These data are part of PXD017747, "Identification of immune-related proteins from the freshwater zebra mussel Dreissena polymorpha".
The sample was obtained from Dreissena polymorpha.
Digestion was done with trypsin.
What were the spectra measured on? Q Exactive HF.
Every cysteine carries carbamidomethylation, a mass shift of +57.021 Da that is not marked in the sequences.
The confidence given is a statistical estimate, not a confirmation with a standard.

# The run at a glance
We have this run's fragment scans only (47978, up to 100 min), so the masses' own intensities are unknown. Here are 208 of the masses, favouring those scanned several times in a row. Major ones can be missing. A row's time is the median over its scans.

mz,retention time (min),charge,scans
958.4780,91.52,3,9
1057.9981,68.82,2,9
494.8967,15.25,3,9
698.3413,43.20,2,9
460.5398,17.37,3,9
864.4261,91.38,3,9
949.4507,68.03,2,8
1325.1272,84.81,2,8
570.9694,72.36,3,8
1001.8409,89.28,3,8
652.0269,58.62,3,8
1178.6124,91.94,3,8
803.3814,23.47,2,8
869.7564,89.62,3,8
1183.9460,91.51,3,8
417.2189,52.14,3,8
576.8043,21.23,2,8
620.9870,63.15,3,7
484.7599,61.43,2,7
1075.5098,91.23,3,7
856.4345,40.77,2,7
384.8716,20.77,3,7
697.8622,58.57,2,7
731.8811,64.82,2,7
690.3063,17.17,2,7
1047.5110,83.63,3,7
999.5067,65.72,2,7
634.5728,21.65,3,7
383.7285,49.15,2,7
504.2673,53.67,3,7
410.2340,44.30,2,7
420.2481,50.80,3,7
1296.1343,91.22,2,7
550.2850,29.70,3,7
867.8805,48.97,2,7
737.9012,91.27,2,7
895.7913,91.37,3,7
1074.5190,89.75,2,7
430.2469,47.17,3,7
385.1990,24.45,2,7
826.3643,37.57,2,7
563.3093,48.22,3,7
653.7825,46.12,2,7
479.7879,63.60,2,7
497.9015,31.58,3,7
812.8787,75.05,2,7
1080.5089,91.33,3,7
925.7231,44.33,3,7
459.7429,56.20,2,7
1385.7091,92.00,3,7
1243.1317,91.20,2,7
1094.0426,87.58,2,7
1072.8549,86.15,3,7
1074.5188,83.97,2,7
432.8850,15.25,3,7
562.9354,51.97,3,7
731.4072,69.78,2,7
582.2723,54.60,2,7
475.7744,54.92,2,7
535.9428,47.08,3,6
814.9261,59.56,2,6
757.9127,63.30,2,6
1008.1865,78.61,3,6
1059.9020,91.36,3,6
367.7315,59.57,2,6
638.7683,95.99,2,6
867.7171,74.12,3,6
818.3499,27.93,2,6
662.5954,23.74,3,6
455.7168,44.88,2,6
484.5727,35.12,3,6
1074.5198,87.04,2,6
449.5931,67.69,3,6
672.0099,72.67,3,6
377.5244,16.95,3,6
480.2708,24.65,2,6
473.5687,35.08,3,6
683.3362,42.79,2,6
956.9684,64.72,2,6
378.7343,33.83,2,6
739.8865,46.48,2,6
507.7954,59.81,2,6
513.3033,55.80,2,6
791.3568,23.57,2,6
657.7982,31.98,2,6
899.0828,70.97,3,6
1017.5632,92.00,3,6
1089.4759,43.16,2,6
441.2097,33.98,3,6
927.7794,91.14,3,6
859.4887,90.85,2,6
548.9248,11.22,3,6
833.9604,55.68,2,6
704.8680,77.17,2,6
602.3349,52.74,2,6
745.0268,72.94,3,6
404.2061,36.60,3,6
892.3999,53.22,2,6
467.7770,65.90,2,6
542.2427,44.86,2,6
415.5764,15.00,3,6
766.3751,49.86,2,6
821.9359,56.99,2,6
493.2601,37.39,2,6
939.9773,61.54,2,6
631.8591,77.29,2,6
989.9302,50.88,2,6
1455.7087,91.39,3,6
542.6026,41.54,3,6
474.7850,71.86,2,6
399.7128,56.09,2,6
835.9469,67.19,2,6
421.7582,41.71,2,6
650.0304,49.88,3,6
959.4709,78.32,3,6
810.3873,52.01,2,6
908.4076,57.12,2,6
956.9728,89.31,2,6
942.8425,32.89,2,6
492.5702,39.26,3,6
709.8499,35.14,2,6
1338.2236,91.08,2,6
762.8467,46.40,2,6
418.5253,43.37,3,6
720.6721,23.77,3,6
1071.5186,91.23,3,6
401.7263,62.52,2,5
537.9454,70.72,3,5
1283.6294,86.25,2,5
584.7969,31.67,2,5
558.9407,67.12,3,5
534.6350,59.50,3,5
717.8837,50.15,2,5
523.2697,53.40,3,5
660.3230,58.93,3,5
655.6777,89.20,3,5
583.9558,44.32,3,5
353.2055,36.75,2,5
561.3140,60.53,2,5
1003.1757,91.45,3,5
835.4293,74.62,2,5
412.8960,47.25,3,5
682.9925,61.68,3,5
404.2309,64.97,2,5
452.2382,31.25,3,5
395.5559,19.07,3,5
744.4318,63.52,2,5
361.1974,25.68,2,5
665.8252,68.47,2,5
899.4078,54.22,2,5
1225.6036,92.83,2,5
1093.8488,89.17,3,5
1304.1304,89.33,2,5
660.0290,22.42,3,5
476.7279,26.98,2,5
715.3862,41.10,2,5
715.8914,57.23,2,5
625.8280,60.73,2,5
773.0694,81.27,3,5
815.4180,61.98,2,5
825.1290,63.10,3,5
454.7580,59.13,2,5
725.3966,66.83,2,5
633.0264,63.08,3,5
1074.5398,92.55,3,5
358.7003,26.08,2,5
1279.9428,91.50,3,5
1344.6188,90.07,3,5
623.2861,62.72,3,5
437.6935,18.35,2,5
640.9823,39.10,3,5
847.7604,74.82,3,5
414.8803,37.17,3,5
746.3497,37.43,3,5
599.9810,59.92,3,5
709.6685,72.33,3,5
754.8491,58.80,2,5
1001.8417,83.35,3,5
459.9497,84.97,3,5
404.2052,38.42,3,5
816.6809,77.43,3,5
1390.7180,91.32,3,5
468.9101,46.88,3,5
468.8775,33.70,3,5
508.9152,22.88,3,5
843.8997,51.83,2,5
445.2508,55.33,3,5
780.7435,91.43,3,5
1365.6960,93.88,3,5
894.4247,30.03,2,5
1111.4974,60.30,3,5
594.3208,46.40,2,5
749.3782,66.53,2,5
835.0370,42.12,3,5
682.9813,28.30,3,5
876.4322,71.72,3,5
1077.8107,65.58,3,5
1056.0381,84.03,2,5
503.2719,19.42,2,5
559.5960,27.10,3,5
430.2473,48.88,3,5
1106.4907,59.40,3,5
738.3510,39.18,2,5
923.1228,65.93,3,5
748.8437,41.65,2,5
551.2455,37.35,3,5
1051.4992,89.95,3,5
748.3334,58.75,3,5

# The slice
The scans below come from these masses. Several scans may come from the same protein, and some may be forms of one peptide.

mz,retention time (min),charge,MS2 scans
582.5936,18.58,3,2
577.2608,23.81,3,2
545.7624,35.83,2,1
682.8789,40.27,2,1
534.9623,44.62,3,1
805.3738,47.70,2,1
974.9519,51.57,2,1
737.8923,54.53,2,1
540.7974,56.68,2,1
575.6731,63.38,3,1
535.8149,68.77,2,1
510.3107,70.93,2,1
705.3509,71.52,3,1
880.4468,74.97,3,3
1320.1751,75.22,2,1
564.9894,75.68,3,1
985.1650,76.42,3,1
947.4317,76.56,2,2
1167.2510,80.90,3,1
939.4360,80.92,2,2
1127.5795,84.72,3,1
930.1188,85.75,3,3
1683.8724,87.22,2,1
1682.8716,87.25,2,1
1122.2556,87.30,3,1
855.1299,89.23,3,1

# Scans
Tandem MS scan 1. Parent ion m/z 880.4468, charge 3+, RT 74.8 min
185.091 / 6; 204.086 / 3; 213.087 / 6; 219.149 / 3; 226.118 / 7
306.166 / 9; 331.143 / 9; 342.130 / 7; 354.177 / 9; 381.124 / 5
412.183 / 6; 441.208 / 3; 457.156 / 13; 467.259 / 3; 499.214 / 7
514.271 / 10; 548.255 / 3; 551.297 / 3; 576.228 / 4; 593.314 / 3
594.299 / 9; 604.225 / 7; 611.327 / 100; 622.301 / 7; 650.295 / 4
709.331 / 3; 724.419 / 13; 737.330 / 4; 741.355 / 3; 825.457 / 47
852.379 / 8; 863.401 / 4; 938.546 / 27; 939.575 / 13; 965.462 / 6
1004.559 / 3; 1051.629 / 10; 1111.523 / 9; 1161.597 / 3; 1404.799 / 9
Peptide matches:
1. GLCYGVSPGEQSPQQLITLPPNGAR | fairly confident, 90%
Peak labels: 185.091 int SP; 226.118 int PQ; 306.166 y6^2; 331.143 b3; 354.177 int PQQ; 381.124 int CYG; 412.183 int PGEQ; 441.208 int QSPQ; 467.259 int PQQL; 499.214 int PGEQS; 514.271 y5; 594.299 y6-17; 611.327 y6; 622.301 a6; 650.295 b6; 709.331 a7; 724.419 y7; 737.330 b7; 825.457 y8; 938.546 y9; 1051.629 y10; 1404.799 y13

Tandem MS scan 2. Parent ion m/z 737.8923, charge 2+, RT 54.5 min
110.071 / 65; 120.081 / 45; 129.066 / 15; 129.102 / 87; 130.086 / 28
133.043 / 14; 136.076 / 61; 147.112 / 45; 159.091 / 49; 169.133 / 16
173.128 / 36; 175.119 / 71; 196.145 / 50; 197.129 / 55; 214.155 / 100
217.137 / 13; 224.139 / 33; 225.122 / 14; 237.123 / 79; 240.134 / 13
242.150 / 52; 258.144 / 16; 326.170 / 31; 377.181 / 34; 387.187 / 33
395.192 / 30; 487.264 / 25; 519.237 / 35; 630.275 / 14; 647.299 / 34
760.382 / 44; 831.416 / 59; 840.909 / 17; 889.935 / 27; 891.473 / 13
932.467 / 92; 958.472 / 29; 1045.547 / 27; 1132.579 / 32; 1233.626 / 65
Peptide matches:
1. QLTSLTALQDQEK | confident, 99%
Peak labels: 129.102 y1-18; 130.086 y1-17; 147.112 y1; 214.155 a2; 224.139 b2-18; 225.122 b2-17; 242.150 b2; 258.144 y2-18; 326.170 b3-17; 387.187 y3-17; 519.237 y4; 630.275 y5-17; 647.299 y5; 760.382 y6; 831.416 y7; 932.467 y8; 1045.547 y9; 1132.579 y10; 1233.626 y11

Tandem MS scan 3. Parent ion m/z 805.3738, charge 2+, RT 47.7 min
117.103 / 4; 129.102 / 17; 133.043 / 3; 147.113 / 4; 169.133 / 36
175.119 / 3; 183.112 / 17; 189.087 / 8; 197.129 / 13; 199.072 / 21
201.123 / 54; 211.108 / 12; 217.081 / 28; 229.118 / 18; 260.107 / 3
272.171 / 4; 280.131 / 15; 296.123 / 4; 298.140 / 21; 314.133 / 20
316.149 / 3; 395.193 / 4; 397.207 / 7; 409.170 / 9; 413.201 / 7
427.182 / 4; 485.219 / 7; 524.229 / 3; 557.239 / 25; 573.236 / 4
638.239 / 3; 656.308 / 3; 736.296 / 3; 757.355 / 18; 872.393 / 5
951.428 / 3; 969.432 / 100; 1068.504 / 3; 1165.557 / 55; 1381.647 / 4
Peptide matches:
1. EVSEPVPDTVCYSK | confident, 99%
Peak labels: 129.102 y1-18; 133.043 imm C(cam); 147.113 y1; 169.133 int PV-28; 189.087 int SE-28; 197.129 int PV; 199.072 int SE-18; 201.123 a2; 211.108 b2-18; 217.081 int SE; 229.118 b2; 260.107 int VC; 296.123 int SEP-18; 298.140 b3-18; 314.133 int SEP; 316.149 b3; 397.207 y3; 413.201 int VSEP; 427.182 b4-18; 485.219 y8^2; 524.229 b5-18; 557.239 y4; 573.236 int PDTVC; 656.308 y5; 736.296 int PDTVCY; 757.355 y6; 951.428 y8-18; 969.432 y8; 1068.504 y9; 1165.557 y10

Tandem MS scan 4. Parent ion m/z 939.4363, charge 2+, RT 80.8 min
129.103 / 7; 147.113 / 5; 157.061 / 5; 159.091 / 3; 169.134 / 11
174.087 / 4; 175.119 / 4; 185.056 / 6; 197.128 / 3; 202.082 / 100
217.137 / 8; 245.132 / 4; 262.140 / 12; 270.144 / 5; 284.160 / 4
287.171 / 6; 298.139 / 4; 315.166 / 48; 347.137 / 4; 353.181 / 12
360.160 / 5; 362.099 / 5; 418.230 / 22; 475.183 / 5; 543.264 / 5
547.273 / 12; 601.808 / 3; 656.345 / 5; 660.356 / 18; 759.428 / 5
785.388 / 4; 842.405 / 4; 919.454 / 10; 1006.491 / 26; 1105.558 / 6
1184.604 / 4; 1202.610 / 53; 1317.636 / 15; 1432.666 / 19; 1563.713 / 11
Peptide matches:
1. SNLMDDPVSCVLEGVDK | confident, 99%
Peak labels: 129.103 y1-18; 147.113 y1; 169.134 int PV-28; 174.087 a2; 185.056 b2-17; 197.128 int PV; 202.082 b2; 217.137 int LM-28; 245.132 int LM; 262.140 y2; 284.160 int PVS; 287.171 a3; 298.139 b3-17; 315.166 b3; 347.137 int VSC; 360.160 int LMD; 362.099 int MDD; 418.230 y4; 475.183 int LMDD; 543.264 int PVSCV; 547.273 y5; 601.808 y11^2; 656.345 int PVSCVL; 660.356 y6; 759.428 y7; 919.454 y8; 1006.491 y9; 1105.558 y10; 1184.604 y11-18; 1202.610 y11; 1317.636 y12; 1432.666 y13; 1563.713 y14

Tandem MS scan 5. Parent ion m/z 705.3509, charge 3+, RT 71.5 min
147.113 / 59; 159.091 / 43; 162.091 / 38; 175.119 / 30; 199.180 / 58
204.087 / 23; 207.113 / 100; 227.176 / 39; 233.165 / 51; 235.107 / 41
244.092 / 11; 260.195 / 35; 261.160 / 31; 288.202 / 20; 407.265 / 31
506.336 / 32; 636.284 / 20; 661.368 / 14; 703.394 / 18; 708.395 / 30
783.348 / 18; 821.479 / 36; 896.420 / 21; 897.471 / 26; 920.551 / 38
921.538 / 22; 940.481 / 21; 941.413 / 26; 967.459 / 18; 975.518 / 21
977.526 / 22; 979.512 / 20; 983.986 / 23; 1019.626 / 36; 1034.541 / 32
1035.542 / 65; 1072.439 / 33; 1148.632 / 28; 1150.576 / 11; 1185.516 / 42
Peptide matches:
1. FSDDDGENSKVVLSDVFIK | confident, 99%
Peak labels: 147.113 y1; 207.113 a2; 235.107 b2; 260.195 y2; 407.265 y3; 506.336 y4; 708.395 y6; 821.479 y7; 920.551 y8; 940.481 y17^2; 983.986 y18^2; 1019.626 y9

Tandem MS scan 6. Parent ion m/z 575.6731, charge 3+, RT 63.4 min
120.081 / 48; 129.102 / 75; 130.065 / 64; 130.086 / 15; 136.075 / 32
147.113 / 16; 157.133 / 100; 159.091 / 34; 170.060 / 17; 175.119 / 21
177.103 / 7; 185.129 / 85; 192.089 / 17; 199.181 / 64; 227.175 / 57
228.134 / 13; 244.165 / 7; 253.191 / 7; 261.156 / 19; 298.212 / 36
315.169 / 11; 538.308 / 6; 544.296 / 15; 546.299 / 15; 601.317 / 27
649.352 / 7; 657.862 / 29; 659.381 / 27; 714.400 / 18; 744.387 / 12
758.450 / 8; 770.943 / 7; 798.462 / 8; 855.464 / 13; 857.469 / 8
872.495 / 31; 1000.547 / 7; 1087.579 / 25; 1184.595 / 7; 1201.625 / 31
Peptide matches:
1. ALLLLNSQNVLRENK | confident, 99%
Peak labels: 129.102 y1-18; 130.086 y1-17; 147.113 y1; 157.133 a2; 185.129 b2; 199.181 int LL-28; 227.175 int LL; 228.134 int LN; 261.156 y2; 298.212 b3; 544.296 y9^2; 546.299 y4; 601.317 y10^2; 657.862 y11^2; 659.381 y5; 714.400 y12^2; 758.450 y6; 770.943 y13^2; 855.464 y7-17; 872.495 y7; 1000.547 y8; 1087.579 y9; 1184.595 y10-17; 1201.625 y10

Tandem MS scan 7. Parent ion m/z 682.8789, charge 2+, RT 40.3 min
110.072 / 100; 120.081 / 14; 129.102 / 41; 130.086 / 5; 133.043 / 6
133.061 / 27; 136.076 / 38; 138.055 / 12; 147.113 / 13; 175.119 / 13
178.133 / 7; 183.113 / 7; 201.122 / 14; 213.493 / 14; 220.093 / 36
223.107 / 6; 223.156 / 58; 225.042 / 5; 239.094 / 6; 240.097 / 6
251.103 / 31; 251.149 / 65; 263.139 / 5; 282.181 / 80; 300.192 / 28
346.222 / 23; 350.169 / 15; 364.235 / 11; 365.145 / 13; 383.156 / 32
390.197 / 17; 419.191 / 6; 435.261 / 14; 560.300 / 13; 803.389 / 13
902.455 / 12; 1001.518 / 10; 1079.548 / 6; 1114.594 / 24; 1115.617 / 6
Peptide matches:
1. HLIVVNEGINEK | confident, 99%
Peak labels: 110.072 imm H; 129.102 y1-18; 130.086 y1-17; 147.113 y1; 223.156 a2; 251.149 b2; 346.222 b3-18; 364.235 b3; 390.197 y3; 560.300 y5; 803.389 y7; 902.455 y8; 1001.518 y9; 1114.594 y10

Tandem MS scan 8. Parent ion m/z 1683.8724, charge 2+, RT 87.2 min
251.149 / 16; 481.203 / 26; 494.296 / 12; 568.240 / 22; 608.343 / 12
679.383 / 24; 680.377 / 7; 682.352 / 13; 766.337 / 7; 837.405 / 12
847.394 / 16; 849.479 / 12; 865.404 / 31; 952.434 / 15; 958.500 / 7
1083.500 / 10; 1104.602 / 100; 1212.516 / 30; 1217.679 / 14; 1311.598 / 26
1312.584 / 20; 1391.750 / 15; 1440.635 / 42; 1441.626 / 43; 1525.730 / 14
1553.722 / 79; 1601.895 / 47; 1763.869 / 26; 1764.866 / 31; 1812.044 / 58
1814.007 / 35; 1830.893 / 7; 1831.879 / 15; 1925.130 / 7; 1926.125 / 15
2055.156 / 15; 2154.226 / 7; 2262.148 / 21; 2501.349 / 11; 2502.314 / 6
Peptide matches:
1. HLDDSPTVSMEVELPLPLSSLPGTAVANAYIK picked at isotope +2 | confident, 99%
Peak labels: 251.149 b2; 481.203 b4; 494.296 y4; 568.240 b5; 608.343 y5; 679.383 y6; 766.337 b7; 847.394 b8-18; 849.479 y8; 865.404 b8; 952.434 b9; 1104.602 y11; 1212.516 b11; 1217.679 y12; 1311.598 b12; 1391.750 y14; 1440.635 b13; 1441.626 b13 M+1; 1525.730 a14; 1553.722 b14; 1601.895 y16; 1763.869 b16; 1764.866 b16 M+1; 1812.044 y18; 1925.130 y19; 1926.125 y19 M+1

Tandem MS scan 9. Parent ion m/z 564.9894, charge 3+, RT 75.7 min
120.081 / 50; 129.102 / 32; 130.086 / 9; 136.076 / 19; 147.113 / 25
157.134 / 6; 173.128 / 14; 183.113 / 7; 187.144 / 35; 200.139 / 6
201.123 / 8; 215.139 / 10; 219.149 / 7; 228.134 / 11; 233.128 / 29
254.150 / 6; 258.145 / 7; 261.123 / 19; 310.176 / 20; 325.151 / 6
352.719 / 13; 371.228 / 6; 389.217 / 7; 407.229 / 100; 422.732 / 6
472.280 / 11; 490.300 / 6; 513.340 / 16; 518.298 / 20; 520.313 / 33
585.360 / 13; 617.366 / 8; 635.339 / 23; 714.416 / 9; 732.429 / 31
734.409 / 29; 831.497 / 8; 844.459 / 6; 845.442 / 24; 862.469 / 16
Peptide matches:
1. TLKELFVQVDLPYK | confident, 99%
Peak labels: 120.081 imm F; 129.102 y1-18; 130.086 y1-17; 136.076 imm Y; 147.113 y1; 187.144 a2; 200.139 int VQ-28; 215.139 b2; 228.134 int VQ; 233.128 int PY-28; 258.145 int KE; 261.123 int PY; 310.176 y2; 371.228 int LKE; 389.217 y3-18; 407.229 y3; 422.732 y7-18^2; 472.280 b4; 518.298 int KELF; 520.313 y4; 585.360 b5; 635.339 y5; 714.416 b6-18; 732.429 b6; 734.409 y6; 831.497 b7; 844.459 y7-18; 845.442 y7-17; 862.469 y7

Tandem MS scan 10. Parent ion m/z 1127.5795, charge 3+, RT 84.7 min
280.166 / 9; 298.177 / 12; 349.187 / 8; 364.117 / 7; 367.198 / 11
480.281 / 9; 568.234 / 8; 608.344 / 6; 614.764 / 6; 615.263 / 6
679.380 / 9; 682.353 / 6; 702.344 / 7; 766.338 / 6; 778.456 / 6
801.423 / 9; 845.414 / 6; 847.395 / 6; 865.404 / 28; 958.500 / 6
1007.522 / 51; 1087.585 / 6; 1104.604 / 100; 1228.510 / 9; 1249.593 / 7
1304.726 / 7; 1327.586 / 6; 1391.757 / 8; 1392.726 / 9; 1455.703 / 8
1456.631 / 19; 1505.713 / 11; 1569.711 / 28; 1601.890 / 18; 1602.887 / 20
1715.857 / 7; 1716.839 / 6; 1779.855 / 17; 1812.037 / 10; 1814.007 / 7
Peptide matches:
1. HLDDSPTVSM[Oxidation]EVELPLPLSSLPGTAVANAYIK | fairly confident, 90%
Peak labels: 280.166 int PTV-18; 298.177 int PTV; 364.117 int SM[Oxidation]E; 568.234 b5; 608.344 y5; 614.764 b11^2; 615.263 b11^2 M+1; 679.380 y6; 766.338 b7; 778.456 y7; 847.395 b8-18; 865.404 b8; 1087.585 y11-17; 1104.604 y11; 1228.510 b11; 1304.726 y13; 1327.586 b12; 1391.757 y14; 1456.631 b13; 1505.713 b14-64; 1569.711 b14; 1601.890 y16; 1602.887 y16 M+1; 1715.857 b16-64; 1779.855 b16; 1812.037 y18

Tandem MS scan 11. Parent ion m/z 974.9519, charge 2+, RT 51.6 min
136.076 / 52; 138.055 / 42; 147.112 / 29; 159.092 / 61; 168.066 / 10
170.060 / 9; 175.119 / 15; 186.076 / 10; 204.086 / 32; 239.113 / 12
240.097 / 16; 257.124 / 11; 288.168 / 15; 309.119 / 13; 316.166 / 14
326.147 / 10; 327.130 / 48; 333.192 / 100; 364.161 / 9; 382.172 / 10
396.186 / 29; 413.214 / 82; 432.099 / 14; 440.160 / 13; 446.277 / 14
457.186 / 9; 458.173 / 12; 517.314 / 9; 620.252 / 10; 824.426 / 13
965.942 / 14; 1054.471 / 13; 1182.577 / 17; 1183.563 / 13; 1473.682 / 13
Peptide matches:
1. QQSMYQKDDGSYAIWK picked at isotope +1 | confident, 99%
Peak labels: 136.076 imm Y; 147.112 y1; 159.092 imm W; 239.113 b2-18; 240.097 b2-17; 257.124 b2; 316.166 a3; 326.147 b3-18; 327.130 b3-17; 333.192 y2; 446.277 y3; 457.186 b4-18; 458.173 b4-17; 517.314 y4; 620.252 b5-18; 824.426 y7; 965.942 precursor-17^2; 1054.471 y9; 1182.577 y10; 1473.682 y12

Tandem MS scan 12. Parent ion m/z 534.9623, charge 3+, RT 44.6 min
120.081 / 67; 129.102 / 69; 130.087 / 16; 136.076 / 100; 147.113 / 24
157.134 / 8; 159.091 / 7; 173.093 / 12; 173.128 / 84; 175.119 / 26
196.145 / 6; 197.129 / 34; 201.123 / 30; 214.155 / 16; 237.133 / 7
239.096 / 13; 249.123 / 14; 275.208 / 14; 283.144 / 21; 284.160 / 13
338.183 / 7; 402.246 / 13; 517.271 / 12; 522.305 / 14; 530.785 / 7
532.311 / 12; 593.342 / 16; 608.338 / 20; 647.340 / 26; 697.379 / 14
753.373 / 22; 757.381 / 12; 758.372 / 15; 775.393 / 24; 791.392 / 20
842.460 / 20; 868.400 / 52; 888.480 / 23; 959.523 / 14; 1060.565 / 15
Against scan 2, this peptide measures about 128.10 Da heavier. Recurring here: that scan's y1. Moved by the same mass: that scan's y4 to 647.340 (y5 here), y5 to 775.393 (y6 here), y6 to 888.480 (y7 here), y7 to 959.523 (y8 here), y8 to 1060.565 (y9 here).
Peptide matches:
1. QLTSLTALQDQEKK | confident, 99%
Peak labels: 129.102 y1-18; 130.087 y1-17; 147.113 y1; 214.155 a2; 275.208 y2; 530.785 y9^2; 532.311 y4; 647.340 y5; 697.379 b7-18; 757.381 y6-18; 758.372 y6-17; 775.393 y6; 888.480 y7; 959.523 y8; 1060.565 y9

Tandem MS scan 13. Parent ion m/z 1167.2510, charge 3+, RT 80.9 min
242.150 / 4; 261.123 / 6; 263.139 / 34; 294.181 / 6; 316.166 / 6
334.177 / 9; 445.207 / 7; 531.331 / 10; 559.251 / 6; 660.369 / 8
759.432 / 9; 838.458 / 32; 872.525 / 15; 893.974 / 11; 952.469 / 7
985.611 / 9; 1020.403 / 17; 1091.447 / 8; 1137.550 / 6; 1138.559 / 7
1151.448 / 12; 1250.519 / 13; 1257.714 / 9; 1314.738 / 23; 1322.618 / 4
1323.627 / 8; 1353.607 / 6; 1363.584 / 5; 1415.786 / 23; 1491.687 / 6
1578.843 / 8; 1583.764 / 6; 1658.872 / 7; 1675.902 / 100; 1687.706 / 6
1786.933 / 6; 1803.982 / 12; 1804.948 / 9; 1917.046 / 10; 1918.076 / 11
Peptide matches:
1. VYAPAFENCATEMVLQPYTGGSQILVEKVER | fairly confident, 90%
Peak labels: 242.150 int LQ; 261.123 int PY; 263.139 b2; 316.166 b3-18; 334.177 b3; 445.207 int PAFE; 531.331 y4; 559.251 int PAFEN; 660.369 y5; 759.432 y6; 838.458 y15^2; 872.525 y7; 893.974 y16-17^2; 985.611 y8; 1257.714 y11; 1314.738 y12; 1415.786 y13; 1578.843 y14; 1583.764 y28^2; 1658.872 y15-17; 1675.902 y15; 1786.933 y16-17; 1803.982 y16; 1917.046 y17

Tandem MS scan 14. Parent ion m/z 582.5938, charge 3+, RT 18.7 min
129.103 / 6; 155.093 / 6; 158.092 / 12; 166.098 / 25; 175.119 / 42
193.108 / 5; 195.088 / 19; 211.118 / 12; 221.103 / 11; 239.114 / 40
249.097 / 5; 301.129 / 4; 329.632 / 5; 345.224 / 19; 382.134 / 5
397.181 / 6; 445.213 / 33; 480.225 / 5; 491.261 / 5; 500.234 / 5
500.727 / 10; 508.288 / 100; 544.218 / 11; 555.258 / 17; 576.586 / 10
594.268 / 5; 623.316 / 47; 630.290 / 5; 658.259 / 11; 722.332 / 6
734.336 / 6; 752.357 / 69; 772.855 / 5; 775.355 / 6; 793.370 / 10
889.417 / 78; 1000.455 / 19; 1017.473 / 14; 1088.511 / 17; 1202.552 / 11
Peptide matches:
1. HTGTM[Oxidation]NAQHEDYGIR | confident, 99%
Peak labels: 158.092 y1-17; 175.119 y1; 211.118 a2; 221.103 b2-18; 239.114 b2; 329.632 b6^2; 345.224 y3; 382.134 int HED; 397.181 b4; 445.213 y7^2; 491.261 y4-17; 500.234 y8-18^2; 500.727 y8-17^2; 508.288 y4; 544.218 b5; 576.586 precursor-18^3; 623.316 y5; 658.259 b6; 752.357 y6; 889.417 y7; 1000.455 y8-17; 1017.473 y8; 1088.511 y9; 1202.552 y10

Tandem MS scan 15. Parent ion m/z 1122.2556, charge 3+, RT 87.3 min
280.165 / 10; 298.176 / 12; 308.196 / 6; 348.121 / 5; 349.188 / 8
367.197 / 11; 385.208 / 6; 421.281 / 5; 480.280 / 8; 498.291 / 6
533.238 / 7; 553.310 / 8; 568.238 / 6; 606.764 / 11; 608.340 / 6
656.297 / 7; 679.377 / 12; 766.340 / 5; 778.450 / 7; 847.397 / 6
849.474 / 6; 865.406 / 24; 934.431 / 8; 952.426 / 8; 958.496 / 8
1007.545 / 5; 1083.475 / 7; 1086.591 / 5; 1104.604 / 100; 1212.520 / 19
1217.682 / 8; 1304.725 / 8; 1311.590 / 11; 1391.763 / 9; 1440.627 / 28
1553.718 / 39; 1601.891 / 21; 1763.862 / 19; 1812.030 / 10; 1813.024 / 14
Compared with scan 10, the neutral mass is about 15.97 Da lighter. Recurring here: that scan's y5, y6, y7, y11, y13, y14, y16 and y18. Moved by the same mass, divided by the ion's charge: that scan's b11 to 1212.520, b11^2 to 606.764, b12 to 1311.590, b14 to 1553.718, b16 to 1763.862.
Peptide matches:
1. HLDDSPTVSMEVELPLPLSSLPGTAVANAYIK | confident, 99%
Peak labels: 280.165 int PTV-18; 298.176 int PTV; 308.196 int PLP; 348.121 int SME; 385.208 int SPTV; 421.281 int LPLP; 498.291 int PLSSL; 533.238 b10-18^2; 568.238 b5; 606.764 b11^2; 608.340 y5; 656.297 b12^2; 679.377 y6; 766.340 b7; 778.450 y7; 847.397 b8-18; 849.474 y8; 865.406 b8; 934.431 b9-18; 952.426 b9; 1007.545 y10; 1083.475 b10; 1086.591 y11-18; 1104.604 y11; 1212.520 b11; 1217.682 y12; 1304.725 y13; 1311.590 b12; 1391.763 y14; 1440.627 b13; 1553.718 b14; 1601.891 y16; 1763.862 b16; 1812.030 y18; 1813.024 y18 M+1

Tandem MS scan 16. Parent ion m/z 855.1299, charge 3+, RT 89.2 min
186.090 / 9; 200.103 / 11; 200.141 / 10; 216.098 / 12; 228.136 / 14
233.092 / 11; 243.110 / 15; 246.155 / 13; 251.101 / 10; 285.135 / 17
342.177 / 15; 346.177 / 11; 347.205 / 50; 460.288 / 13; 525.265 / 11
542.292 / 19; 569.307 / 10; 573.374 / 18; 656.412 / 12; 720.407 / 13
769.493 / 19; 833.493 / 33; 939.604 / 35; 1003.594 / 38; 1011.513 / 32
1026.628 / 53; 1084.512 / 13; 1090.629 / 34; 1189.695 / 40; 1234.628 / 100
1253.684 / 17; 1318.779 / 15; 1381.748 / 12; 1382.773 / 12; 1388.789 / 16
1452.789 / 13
Peptide matches:
1. VNTNININQVAQYSGILM[Oxidation]LITAR picked at isotope +1 | confident, 98%
Peak labels: 200.103 int AQ; 200.141 int NI-28; 216.098 int NT; 228.136 int NI; 233.092 int YS-18; 243.110 int NQ; 246.155 y2; 251.101 int YS; 342.177 int NIN; 347.205 y3; 460.288 y4; 525.265 b5-17; 542.292 b5; 573.374 y5; 656.412 y6-64; 720.407 y6; 769.493 y7-64; 833.493 y7; 939.604 y9-64; 1003.594 y9; 1011.513 b9; 1026.628 y10-64; 1090.629 y10; 1189.695 y11-64; 1253.684 y11; 1381.748 y12; 1388.789 y13-64; 1452.789 y13

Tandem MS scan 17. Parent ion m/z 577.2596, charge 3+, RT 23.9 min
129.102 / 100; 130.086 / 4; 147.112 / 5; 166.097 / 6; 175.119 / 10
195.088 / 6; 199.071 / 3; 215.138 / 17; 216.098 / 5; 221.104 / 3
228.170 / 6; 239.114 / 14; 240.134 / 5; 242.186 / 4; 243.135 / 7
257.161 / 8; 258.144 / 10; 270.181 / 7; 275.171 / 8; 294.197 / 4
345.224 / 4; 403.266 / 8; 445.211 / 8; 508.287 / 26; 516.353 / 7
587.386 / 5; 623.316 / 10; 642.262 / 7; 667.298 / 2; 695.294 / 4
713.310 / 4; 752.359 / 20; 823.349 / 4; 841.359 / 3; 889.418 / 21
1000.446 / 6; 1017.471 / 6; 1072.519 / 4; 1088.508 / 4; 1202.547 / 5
Against scan 14, this peptide measures about 16.00 Da lighter. The peaks in common include that scan's y4, y5, y6, y7, y7^2, y8, y9 and y10. Shifted by that mass: that scan's b6 to 642.262.
Peptide matches:
1. HTGTMNAQHEDYGIR | confident, 99%
Peak labels: 175.119 y1; 221.104 b2-18; 239.114 b2; 345.224 y3; 445.211 y7^2; 508.287 y4; 623.316 y5; 642.262 b6; 667.298 y11^2; 695.294 b7-18; 713.310 b7; 752.359 y6; 823.349 b8-18; 841.359 b8; 889.418 y7; 1000.446 y8-17; 1017.471 y8; 1088.508 y9; 1202.547 y10

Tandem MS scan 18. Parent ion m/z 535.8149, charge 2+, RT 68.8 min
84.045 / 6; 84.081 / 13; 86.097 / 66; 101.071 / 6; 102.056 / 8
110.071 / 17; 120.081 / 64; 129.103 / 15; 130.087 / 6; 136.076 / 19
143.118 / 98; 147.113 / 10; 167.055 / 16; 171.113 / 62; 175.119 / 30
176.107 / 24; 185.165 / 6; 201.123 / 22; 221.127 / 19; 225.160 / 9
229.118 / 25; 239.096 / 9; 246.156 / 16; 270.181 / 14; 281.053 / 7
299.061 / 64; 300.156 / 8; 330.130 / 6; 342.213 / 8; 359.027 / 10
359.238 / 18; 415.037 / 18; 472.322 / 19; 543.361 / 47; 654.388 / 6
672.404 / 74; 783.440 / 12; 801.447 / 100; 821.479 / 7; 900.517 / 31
Peptide matches:
1. GLVEEALLAR | confident, 99%
Peak labels: 84.045 imm E-18; 86.097 imm L/I; 102.056 imm E; 143.118 a2; 171.113 b2; 175.119 y1; 201.123 int VE-28; 229.118 int VE; 246.156 y2; 270.181 b3; 330.130 int EEA; 342.213 y3-17; 359.238 y3; 472.322 y4; 543.361 y5; 654.388 y6-18; 672.404 y6; 783.440 y7-18; 801.447 y7; 900.517 y8

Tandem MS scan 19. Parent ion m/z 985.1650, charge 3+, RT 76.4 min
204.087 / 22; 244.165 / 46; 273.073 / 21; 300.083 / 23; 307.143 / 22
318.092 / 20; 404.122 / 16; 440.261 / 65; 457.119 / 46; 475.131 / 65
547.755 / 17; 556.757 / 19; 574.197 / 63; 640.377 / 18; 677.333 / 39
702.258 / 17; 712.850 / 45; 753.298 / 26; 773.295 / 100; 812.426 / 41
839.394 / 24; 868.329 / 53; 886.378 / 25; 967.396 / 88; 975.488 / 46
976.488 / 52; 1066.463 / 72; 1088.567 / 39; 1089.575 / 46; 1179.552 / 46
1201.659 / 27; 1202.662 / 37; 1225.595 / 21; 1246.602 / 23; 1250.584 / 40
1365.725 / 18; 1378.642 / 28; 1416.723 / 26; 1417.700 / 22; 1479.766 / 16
Peptide matches:
1. HRN[Deamidated]SITEWSIQAIGISENTGACIAVPK | leaning, 80%
Peak labels: 244.165 y2; 547.755 b9-18^2; 556.757 b9^2; 677.333 b11^2; 712.850 b12^2; 839.394 b7; 1225.595 b10; 1246.602 y12; 1416.723 y14

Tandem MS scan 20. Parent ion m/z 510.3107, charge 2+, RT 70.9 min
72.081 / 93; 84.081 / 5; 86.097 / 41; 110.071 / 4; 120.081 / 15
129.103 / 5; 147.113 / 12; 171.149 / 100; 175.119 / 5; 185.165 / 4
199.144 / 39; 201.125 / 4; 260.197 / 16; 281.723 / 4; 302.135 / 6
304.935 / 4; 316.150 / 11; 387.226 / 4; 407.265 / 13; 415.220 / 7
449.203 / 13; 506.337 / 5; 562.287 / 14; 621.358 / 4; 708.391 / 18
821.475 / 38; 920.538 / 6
Compared with scan 5, this peptide measures about 1094.42 Da lighter. Recurring here: scan 5's y1, y2, y3, y4, y6, y7 and y8.
Peptide matches:
1. VVLSDVFIK | confident, 99%
Peak labels: 72.081 imm V; 84.081 imm K-17; 86.097 imm L/I; 120.081 imm F; 129.103 y1-18; 147.113 y1; 171.149 a2; 199.144 b2; 201.125 int LS; 260.197 y2; 302.135 int SDV; 316.150 int LSD; 407.265 y3; 415.220 int VLSD; 449.203 int SDVF; 506.337 y4; 621.358 y5; 708.391 y6; 821.475 y7; 920.538 y8

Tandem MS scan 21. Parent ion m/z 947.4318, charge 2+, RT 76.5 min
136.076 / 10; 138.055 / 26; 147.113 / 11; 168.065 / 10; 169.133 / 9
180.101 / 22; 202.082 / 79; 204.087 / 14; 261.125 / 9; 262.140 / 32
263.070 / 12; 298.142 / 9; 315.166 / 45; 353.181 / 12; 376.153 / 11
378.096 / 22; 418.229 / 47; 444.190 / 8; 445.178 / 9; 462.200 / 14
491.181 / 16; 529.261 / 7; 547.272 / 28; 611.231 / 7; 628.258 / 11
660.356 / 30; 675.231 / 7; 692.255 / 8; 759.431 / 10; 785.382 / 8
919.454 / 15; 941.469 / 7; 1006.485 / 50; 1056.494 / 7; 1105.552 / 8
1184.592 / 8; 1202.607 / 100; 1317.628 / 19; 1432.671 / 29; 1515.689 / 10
Compared with scan 4, this peptide measures about 15.99 Da heavier. Shared peaks include scan 4's y6, y7, y8, y9, y10, y11, y12 and y13.
Peptide matches:
1. SNLM[Oxidation]DDPVSCVLEGVDK | confident, 99%
Peak labels: 147.113 y1; 202.082 b2; 261.125 int LM[Oxidation]; 262.140 y2; 263.070 int M[Oxidation]D; 298.142 b3-17; 315.166 b3; 376.153 int LM[Oxidation]D; 378.096 int M[Oxidation]DD; 418.229 y4; 444.190 b4-18; 445.178 b4-17; 462.200 b4; 491.181 int LM[Oxidation]DD; 529.261 y5-18; 547.272 y5; 628.258 b6-64; 660.356 y6; 675.231 b6-17; 692.255 b6; 759.431 y7; 919.454 y8; 1006.485 y9; 1105.552 y10; 1184.592 y11-18; 1202.607 y11; 1317.628 y12; 1432.671 y13; 1515.689 y14-64

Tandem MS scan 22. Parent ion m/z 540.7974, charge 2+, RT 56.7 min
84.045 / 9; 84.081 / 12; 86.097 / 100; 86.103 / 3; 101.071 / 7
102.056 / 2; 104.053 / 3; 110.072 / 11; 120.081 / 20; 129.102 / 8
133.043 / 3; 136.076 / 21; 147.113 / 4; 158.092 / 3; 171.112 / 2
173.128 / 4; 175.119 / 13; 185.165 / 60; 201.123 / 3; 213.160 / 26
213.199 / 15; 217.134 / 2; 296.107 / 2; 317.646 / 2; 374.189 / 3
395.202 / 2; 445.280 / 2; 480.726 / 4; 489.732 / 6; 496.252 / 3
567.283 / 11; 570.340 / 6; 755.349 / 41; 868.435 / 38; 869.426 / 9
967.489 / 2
Peptide matches:
1. IVIGMATYGR | confident, 99%
Peak labels: 86.097 imm L/I; 104.053 imm M; 136.076 imm Y; 158.092 y1-17; 171.112 int IG; 175.119 y1; 185.165 a2; 213.160 b2; 395.202 y3; 496.252 y4; 567.283 y5; 755.349 y7; 868.435 y8

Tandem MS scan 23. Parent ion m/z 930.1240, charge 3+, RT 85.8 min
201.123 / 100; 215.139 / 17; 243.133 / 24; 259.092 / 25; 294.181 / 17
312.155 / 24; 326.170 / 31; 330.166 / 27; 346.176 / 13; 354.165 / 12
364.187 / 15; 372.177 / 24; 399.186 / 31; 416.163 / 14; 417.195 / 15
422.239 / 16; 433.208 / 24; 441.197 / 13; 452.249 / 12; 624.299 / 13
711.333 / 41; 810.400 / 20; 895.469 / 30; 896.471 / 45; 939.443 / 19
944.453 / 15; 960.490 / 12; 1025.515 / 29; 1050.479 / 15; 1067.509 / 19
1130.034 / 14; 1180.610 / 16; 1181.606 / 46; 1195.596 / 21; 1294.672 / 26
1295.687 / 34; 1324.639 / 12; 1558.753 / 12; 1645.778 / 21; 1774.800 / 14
Peptide matches:
1. SLESIEEILESSFEKQEVSSDQFK | fairly confident, 90%
Peak labels: 201.123 b2; 215.139 int LE-28; 243.133 int LE; 259.092 int EE; 294.181 y2; 312.155 b3-18; 330.166 b3; 354.165 int IEE-18; 372.177 int IEE; 399.186 b4-18; 417.195 b4; 422.239 y3; 624.299 y5; 711.333 y6; 810.400 y7; 939.443 y8; 944.453 y16^2; 1050.479 y9-17; 1067.509 y9; 1130.034 y19^2; 1195.596 y10; 1324.639 y11; 1558.753 y13; 1645.778 y14; 1774.800 y15

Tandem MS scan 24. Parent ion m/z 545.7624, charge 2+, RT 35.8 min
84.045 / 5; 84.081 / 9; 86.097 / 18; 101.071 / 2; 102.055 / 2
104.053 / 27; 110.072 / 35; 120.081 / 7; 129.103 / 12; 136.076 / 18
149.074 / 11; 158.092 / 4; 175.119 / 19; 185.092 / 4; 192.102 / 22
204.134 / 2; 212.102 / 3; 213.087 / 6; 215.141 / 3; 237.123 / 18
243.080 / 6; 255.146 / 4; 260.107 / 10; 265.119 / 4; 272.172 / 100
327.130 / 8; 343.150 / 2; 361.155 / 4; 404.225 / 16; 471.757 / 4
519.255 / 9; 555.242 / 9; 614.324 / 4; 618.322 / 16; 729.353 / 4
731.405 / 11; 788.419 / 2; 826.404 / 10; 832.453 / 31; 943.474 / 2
Peptide matches:
1. YTPDNIDPR | fairly confident, 85%
Peak labels: 86.097 imm L/I; 136.076 imm Y; 158.092 y1-17; 175.119 y1; 185.092 int PD-28; 213.087 int PD; 237.123 a2; 255.146 y2-17; 265.119 b2; 272.172 y2; 327.130 int PDN; 555.242 int PDNID; 614.324 y5; 729.353 y6; 826.404 y7
Looks chimeric with: MQTLVDQTR/2 at m/z 546.28, with 260.107 b2; 361.155 b3; 404.225 y3; 519.255 y4; 618.322 y5; 731.405 y6; 832.453 y7

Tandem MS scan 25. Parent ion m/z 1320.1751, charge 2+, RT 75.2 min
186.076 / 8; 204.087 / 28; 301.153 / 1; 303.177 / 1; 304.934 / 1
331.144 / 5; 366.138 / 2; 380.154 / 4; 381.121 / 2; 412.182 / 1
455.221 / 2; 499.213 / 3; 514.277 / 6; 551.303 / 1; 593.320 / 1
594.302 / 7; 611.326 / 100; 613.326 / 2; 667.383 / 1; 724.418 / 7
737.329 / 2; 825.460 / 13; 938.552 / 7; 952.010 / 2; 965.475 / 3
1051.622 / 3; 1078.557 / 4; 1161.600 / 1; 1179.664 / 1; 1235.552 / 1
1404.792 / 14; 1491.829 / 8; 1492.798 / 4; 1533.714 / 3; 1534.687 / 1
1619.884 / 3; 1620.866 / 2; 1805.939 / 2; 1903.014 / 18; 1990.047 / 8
The same neutral mass as scan 1, at another charge and at about the same time. The peaks in common include that scan's b7, y5, y6, y7, y8, y9, y10 and y13.
Peptide matches:
1. GLCYGVSPGEQSPQQLITLPPNGAR | fairly confident, 90%
Peak labels: 303.177 y3; 331.144 b3; 381.121 int CYG; 412.182 int PGEQ; 499.213 int PGEQS; 514.277 y5; 594.302 y6-17; 611.326 y6; 724.418 y7; 737.329 b7; 825.460 y8; 938.552 y9; 952.010 y18^2; 1051.622 y10; 1179.664 y11; 1235.552 b12; 1404.792 y13; 1491.829 y14; 1619.884 y15; 1805.939 y17; 1903.014 y18; 1990.047 y19

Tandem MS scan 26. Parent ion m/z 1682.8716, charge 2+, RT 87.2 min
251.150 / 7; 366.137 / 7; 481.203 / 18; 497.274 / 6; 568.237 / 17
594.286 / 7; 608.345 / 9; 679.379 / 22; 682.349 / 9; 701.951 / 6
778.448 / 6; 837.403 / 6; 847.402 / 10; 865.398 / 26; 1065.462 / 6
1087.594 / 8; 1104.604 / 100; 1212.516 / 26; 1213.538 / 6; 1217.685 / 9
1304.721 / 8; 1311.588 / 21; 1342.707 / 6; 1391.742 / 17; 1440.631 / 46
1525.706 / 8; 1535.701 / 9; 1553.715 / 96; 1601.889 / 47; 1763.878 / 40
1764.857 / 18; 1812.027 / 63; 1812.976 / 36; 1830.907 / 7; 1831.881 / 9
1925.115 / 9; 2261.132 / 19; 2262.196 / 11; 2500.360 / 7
Same neutral mass as scan 15, at another charge and at about the same time. Shared peaks include that scan's y6, y7, y11, y12, y13, y14, y16 and y18.
Peptide matches:
1. HLDDSPTVSMEVELPLPLSSLPGTAVANAYIK | confident, 99%
Peak labels: 251.150 b2; 481.203 b4; 497.274 int PGTAVA; 568.237 b5; 608.345 y5; 679.379 y6; 778.448 y7; 847.402 b8-18; 865.398 b8; 1065.462 b10-18; 1087.594 y11-17; 1104.604 y11; 1212.516 b11; 1217.685 y12; 1304.721 y13; 1311.588 b12; 1391.742 y14; 1440.631 b13; 1535.701 b14-18; 1553.715 b14; 1601.889 y16; 1763.878 b16; 1812.027 y18; 1925.115 y19; 2261.132 b21; 2500.360 y24

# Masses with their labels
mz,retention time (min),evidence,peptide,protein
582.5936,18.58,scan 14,HTGTM[Oxidation]NAQHEDYGIR,Complement component C3 (A0A9D4H4B5)
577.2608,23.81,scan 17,HTGTMNAQHEDYGIR,Complement component C3 (A0A9D4H4B5)
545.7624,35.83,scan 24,YTPDNIDPR,Chitinase (A0A9D4DZV5)
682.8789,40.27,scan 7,HLIVVNEGINEK,Complement component C3 (A0A9D4H4B5)
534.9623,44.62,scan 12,QLTSLTALQDQEKK,Uncharacterized protein (A0A9D3YCU6)
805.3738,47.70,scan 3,EVSEPVPDTVCYSK,Complement component C3 (A0A9D4H4B5)
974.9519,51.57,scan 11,QQSMYQKDDGSYAIWK picked at isotope +1,Complement component C3 (A0A9D4H4B5)
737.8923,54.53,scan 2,QLTSLTALQDQEK,Uncharacterized protein (A0A9D3YCU6)
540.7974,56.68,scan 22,IVIGMATYGR,Chitinase (A0A9D4DZV5)
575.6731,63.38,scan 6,ALLLLNSQNVLRENK,Complement component C3 (A0A9D4H4B5)
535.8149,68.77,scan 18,GLVEEALLAR,MYG1 (A0A9D4RSG2)
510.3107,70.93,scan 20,VVLSDVFIK,Uncharacterized protein (A0A9D3YCU6)
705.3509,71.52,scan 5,FSDDDGENSKVVLSDVFIK,Uncharacterized protein (A0A9D3YCU6)
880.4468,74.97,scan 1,GLCYGVSPGEQSPQQLITLPPNGAR,Complement component C3 (A0A9D4H4B5)
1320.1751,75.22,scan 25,GLCYGVSPGEQSPQQLITLPPNGAR,Complement component C3 (A0A9D4H4B5)
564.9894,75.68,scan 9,TLKELFVQVDLPYK,Complement component C3 (A0A9D4H4B5)
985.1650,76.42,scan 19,HRN[Deamidated]SITEWSIQAIGISENTGACIAVPK (uncertain),"Complement component C3 (A0A9D4H4B5), if the peptide is right"
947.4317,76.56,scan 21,SNLM[Oxidation]DDPVSCVLEGVDK,Complement component C3 (A0A9D4H4B5)
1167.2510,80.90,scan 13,VYAPAFENCATEMVLQPYTGGSQILVEKVER,Complement component C3 (A0A9D4H4B5)
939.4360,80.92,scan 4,SNLMDDPVSCVLEGVDK,Complement component C3 (A0A9D4H4B5)
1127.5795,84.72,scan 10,HLDDSPTVSM[Oxidation]EVELPLPLSSLPGTAVANAYIK,Complement component C3 (A0A9D4H4B5)
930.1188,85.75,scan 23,SLESIEEILESSFEKQEVSSDQFK,Uncharacterized protein (A0A9D3YCU6)
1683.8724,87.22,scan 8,HLDDSPTVSMEVELPLPLSSLPGTAVANAYIK picked at isotope +2,Complement component C3 (A0A9D4H4B5)
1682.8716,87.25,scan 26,HLDDSPTVSMEVELPLPLSSLPGTAVANAYIK,Complement component C3 (A0A9D4H4B5)
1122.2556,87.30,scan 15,HLDDSPTVSMEVELPLPLSSLPGTAVANAYIK,Complement component C3 (A0A9D4H4B5)
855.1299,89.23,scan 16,VNTNININQVAQYSGILM[Oxidation]LITAR picked at isotope +1,Complement component C3 (A0A9D4H4B5)

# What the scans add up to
- Scans 1, 3, 4, 6, 7, 8, 9, 10, 11, 13, 14, 15, 16, 17, 21, 25 and 26: 11 peptides of Complement component C3 (DPMN_128616, A0A9D4H4B5). These scans cover residues 424-454, 462-484, 579-593, 683-696, 818-831, 863-887, 923-934, 963-1011, 1039-1053 and 1062-1077 of its 1083 residues. Scan 19 may belong here too.
- Scans 2, 5, 12, 20 and 23: 5 peptides of Uncharacterized protein (DPMN_083583, A0A9D3YCU6). These scans cover residues 219-251 and 383-406 of its 552 residues.
- Scans 22 and 24: 2 peptides of Chitinase (DPMN_170692, A0A9D4DZV5). These scans cover residues 51-59 and 263-272 of its 489 residues.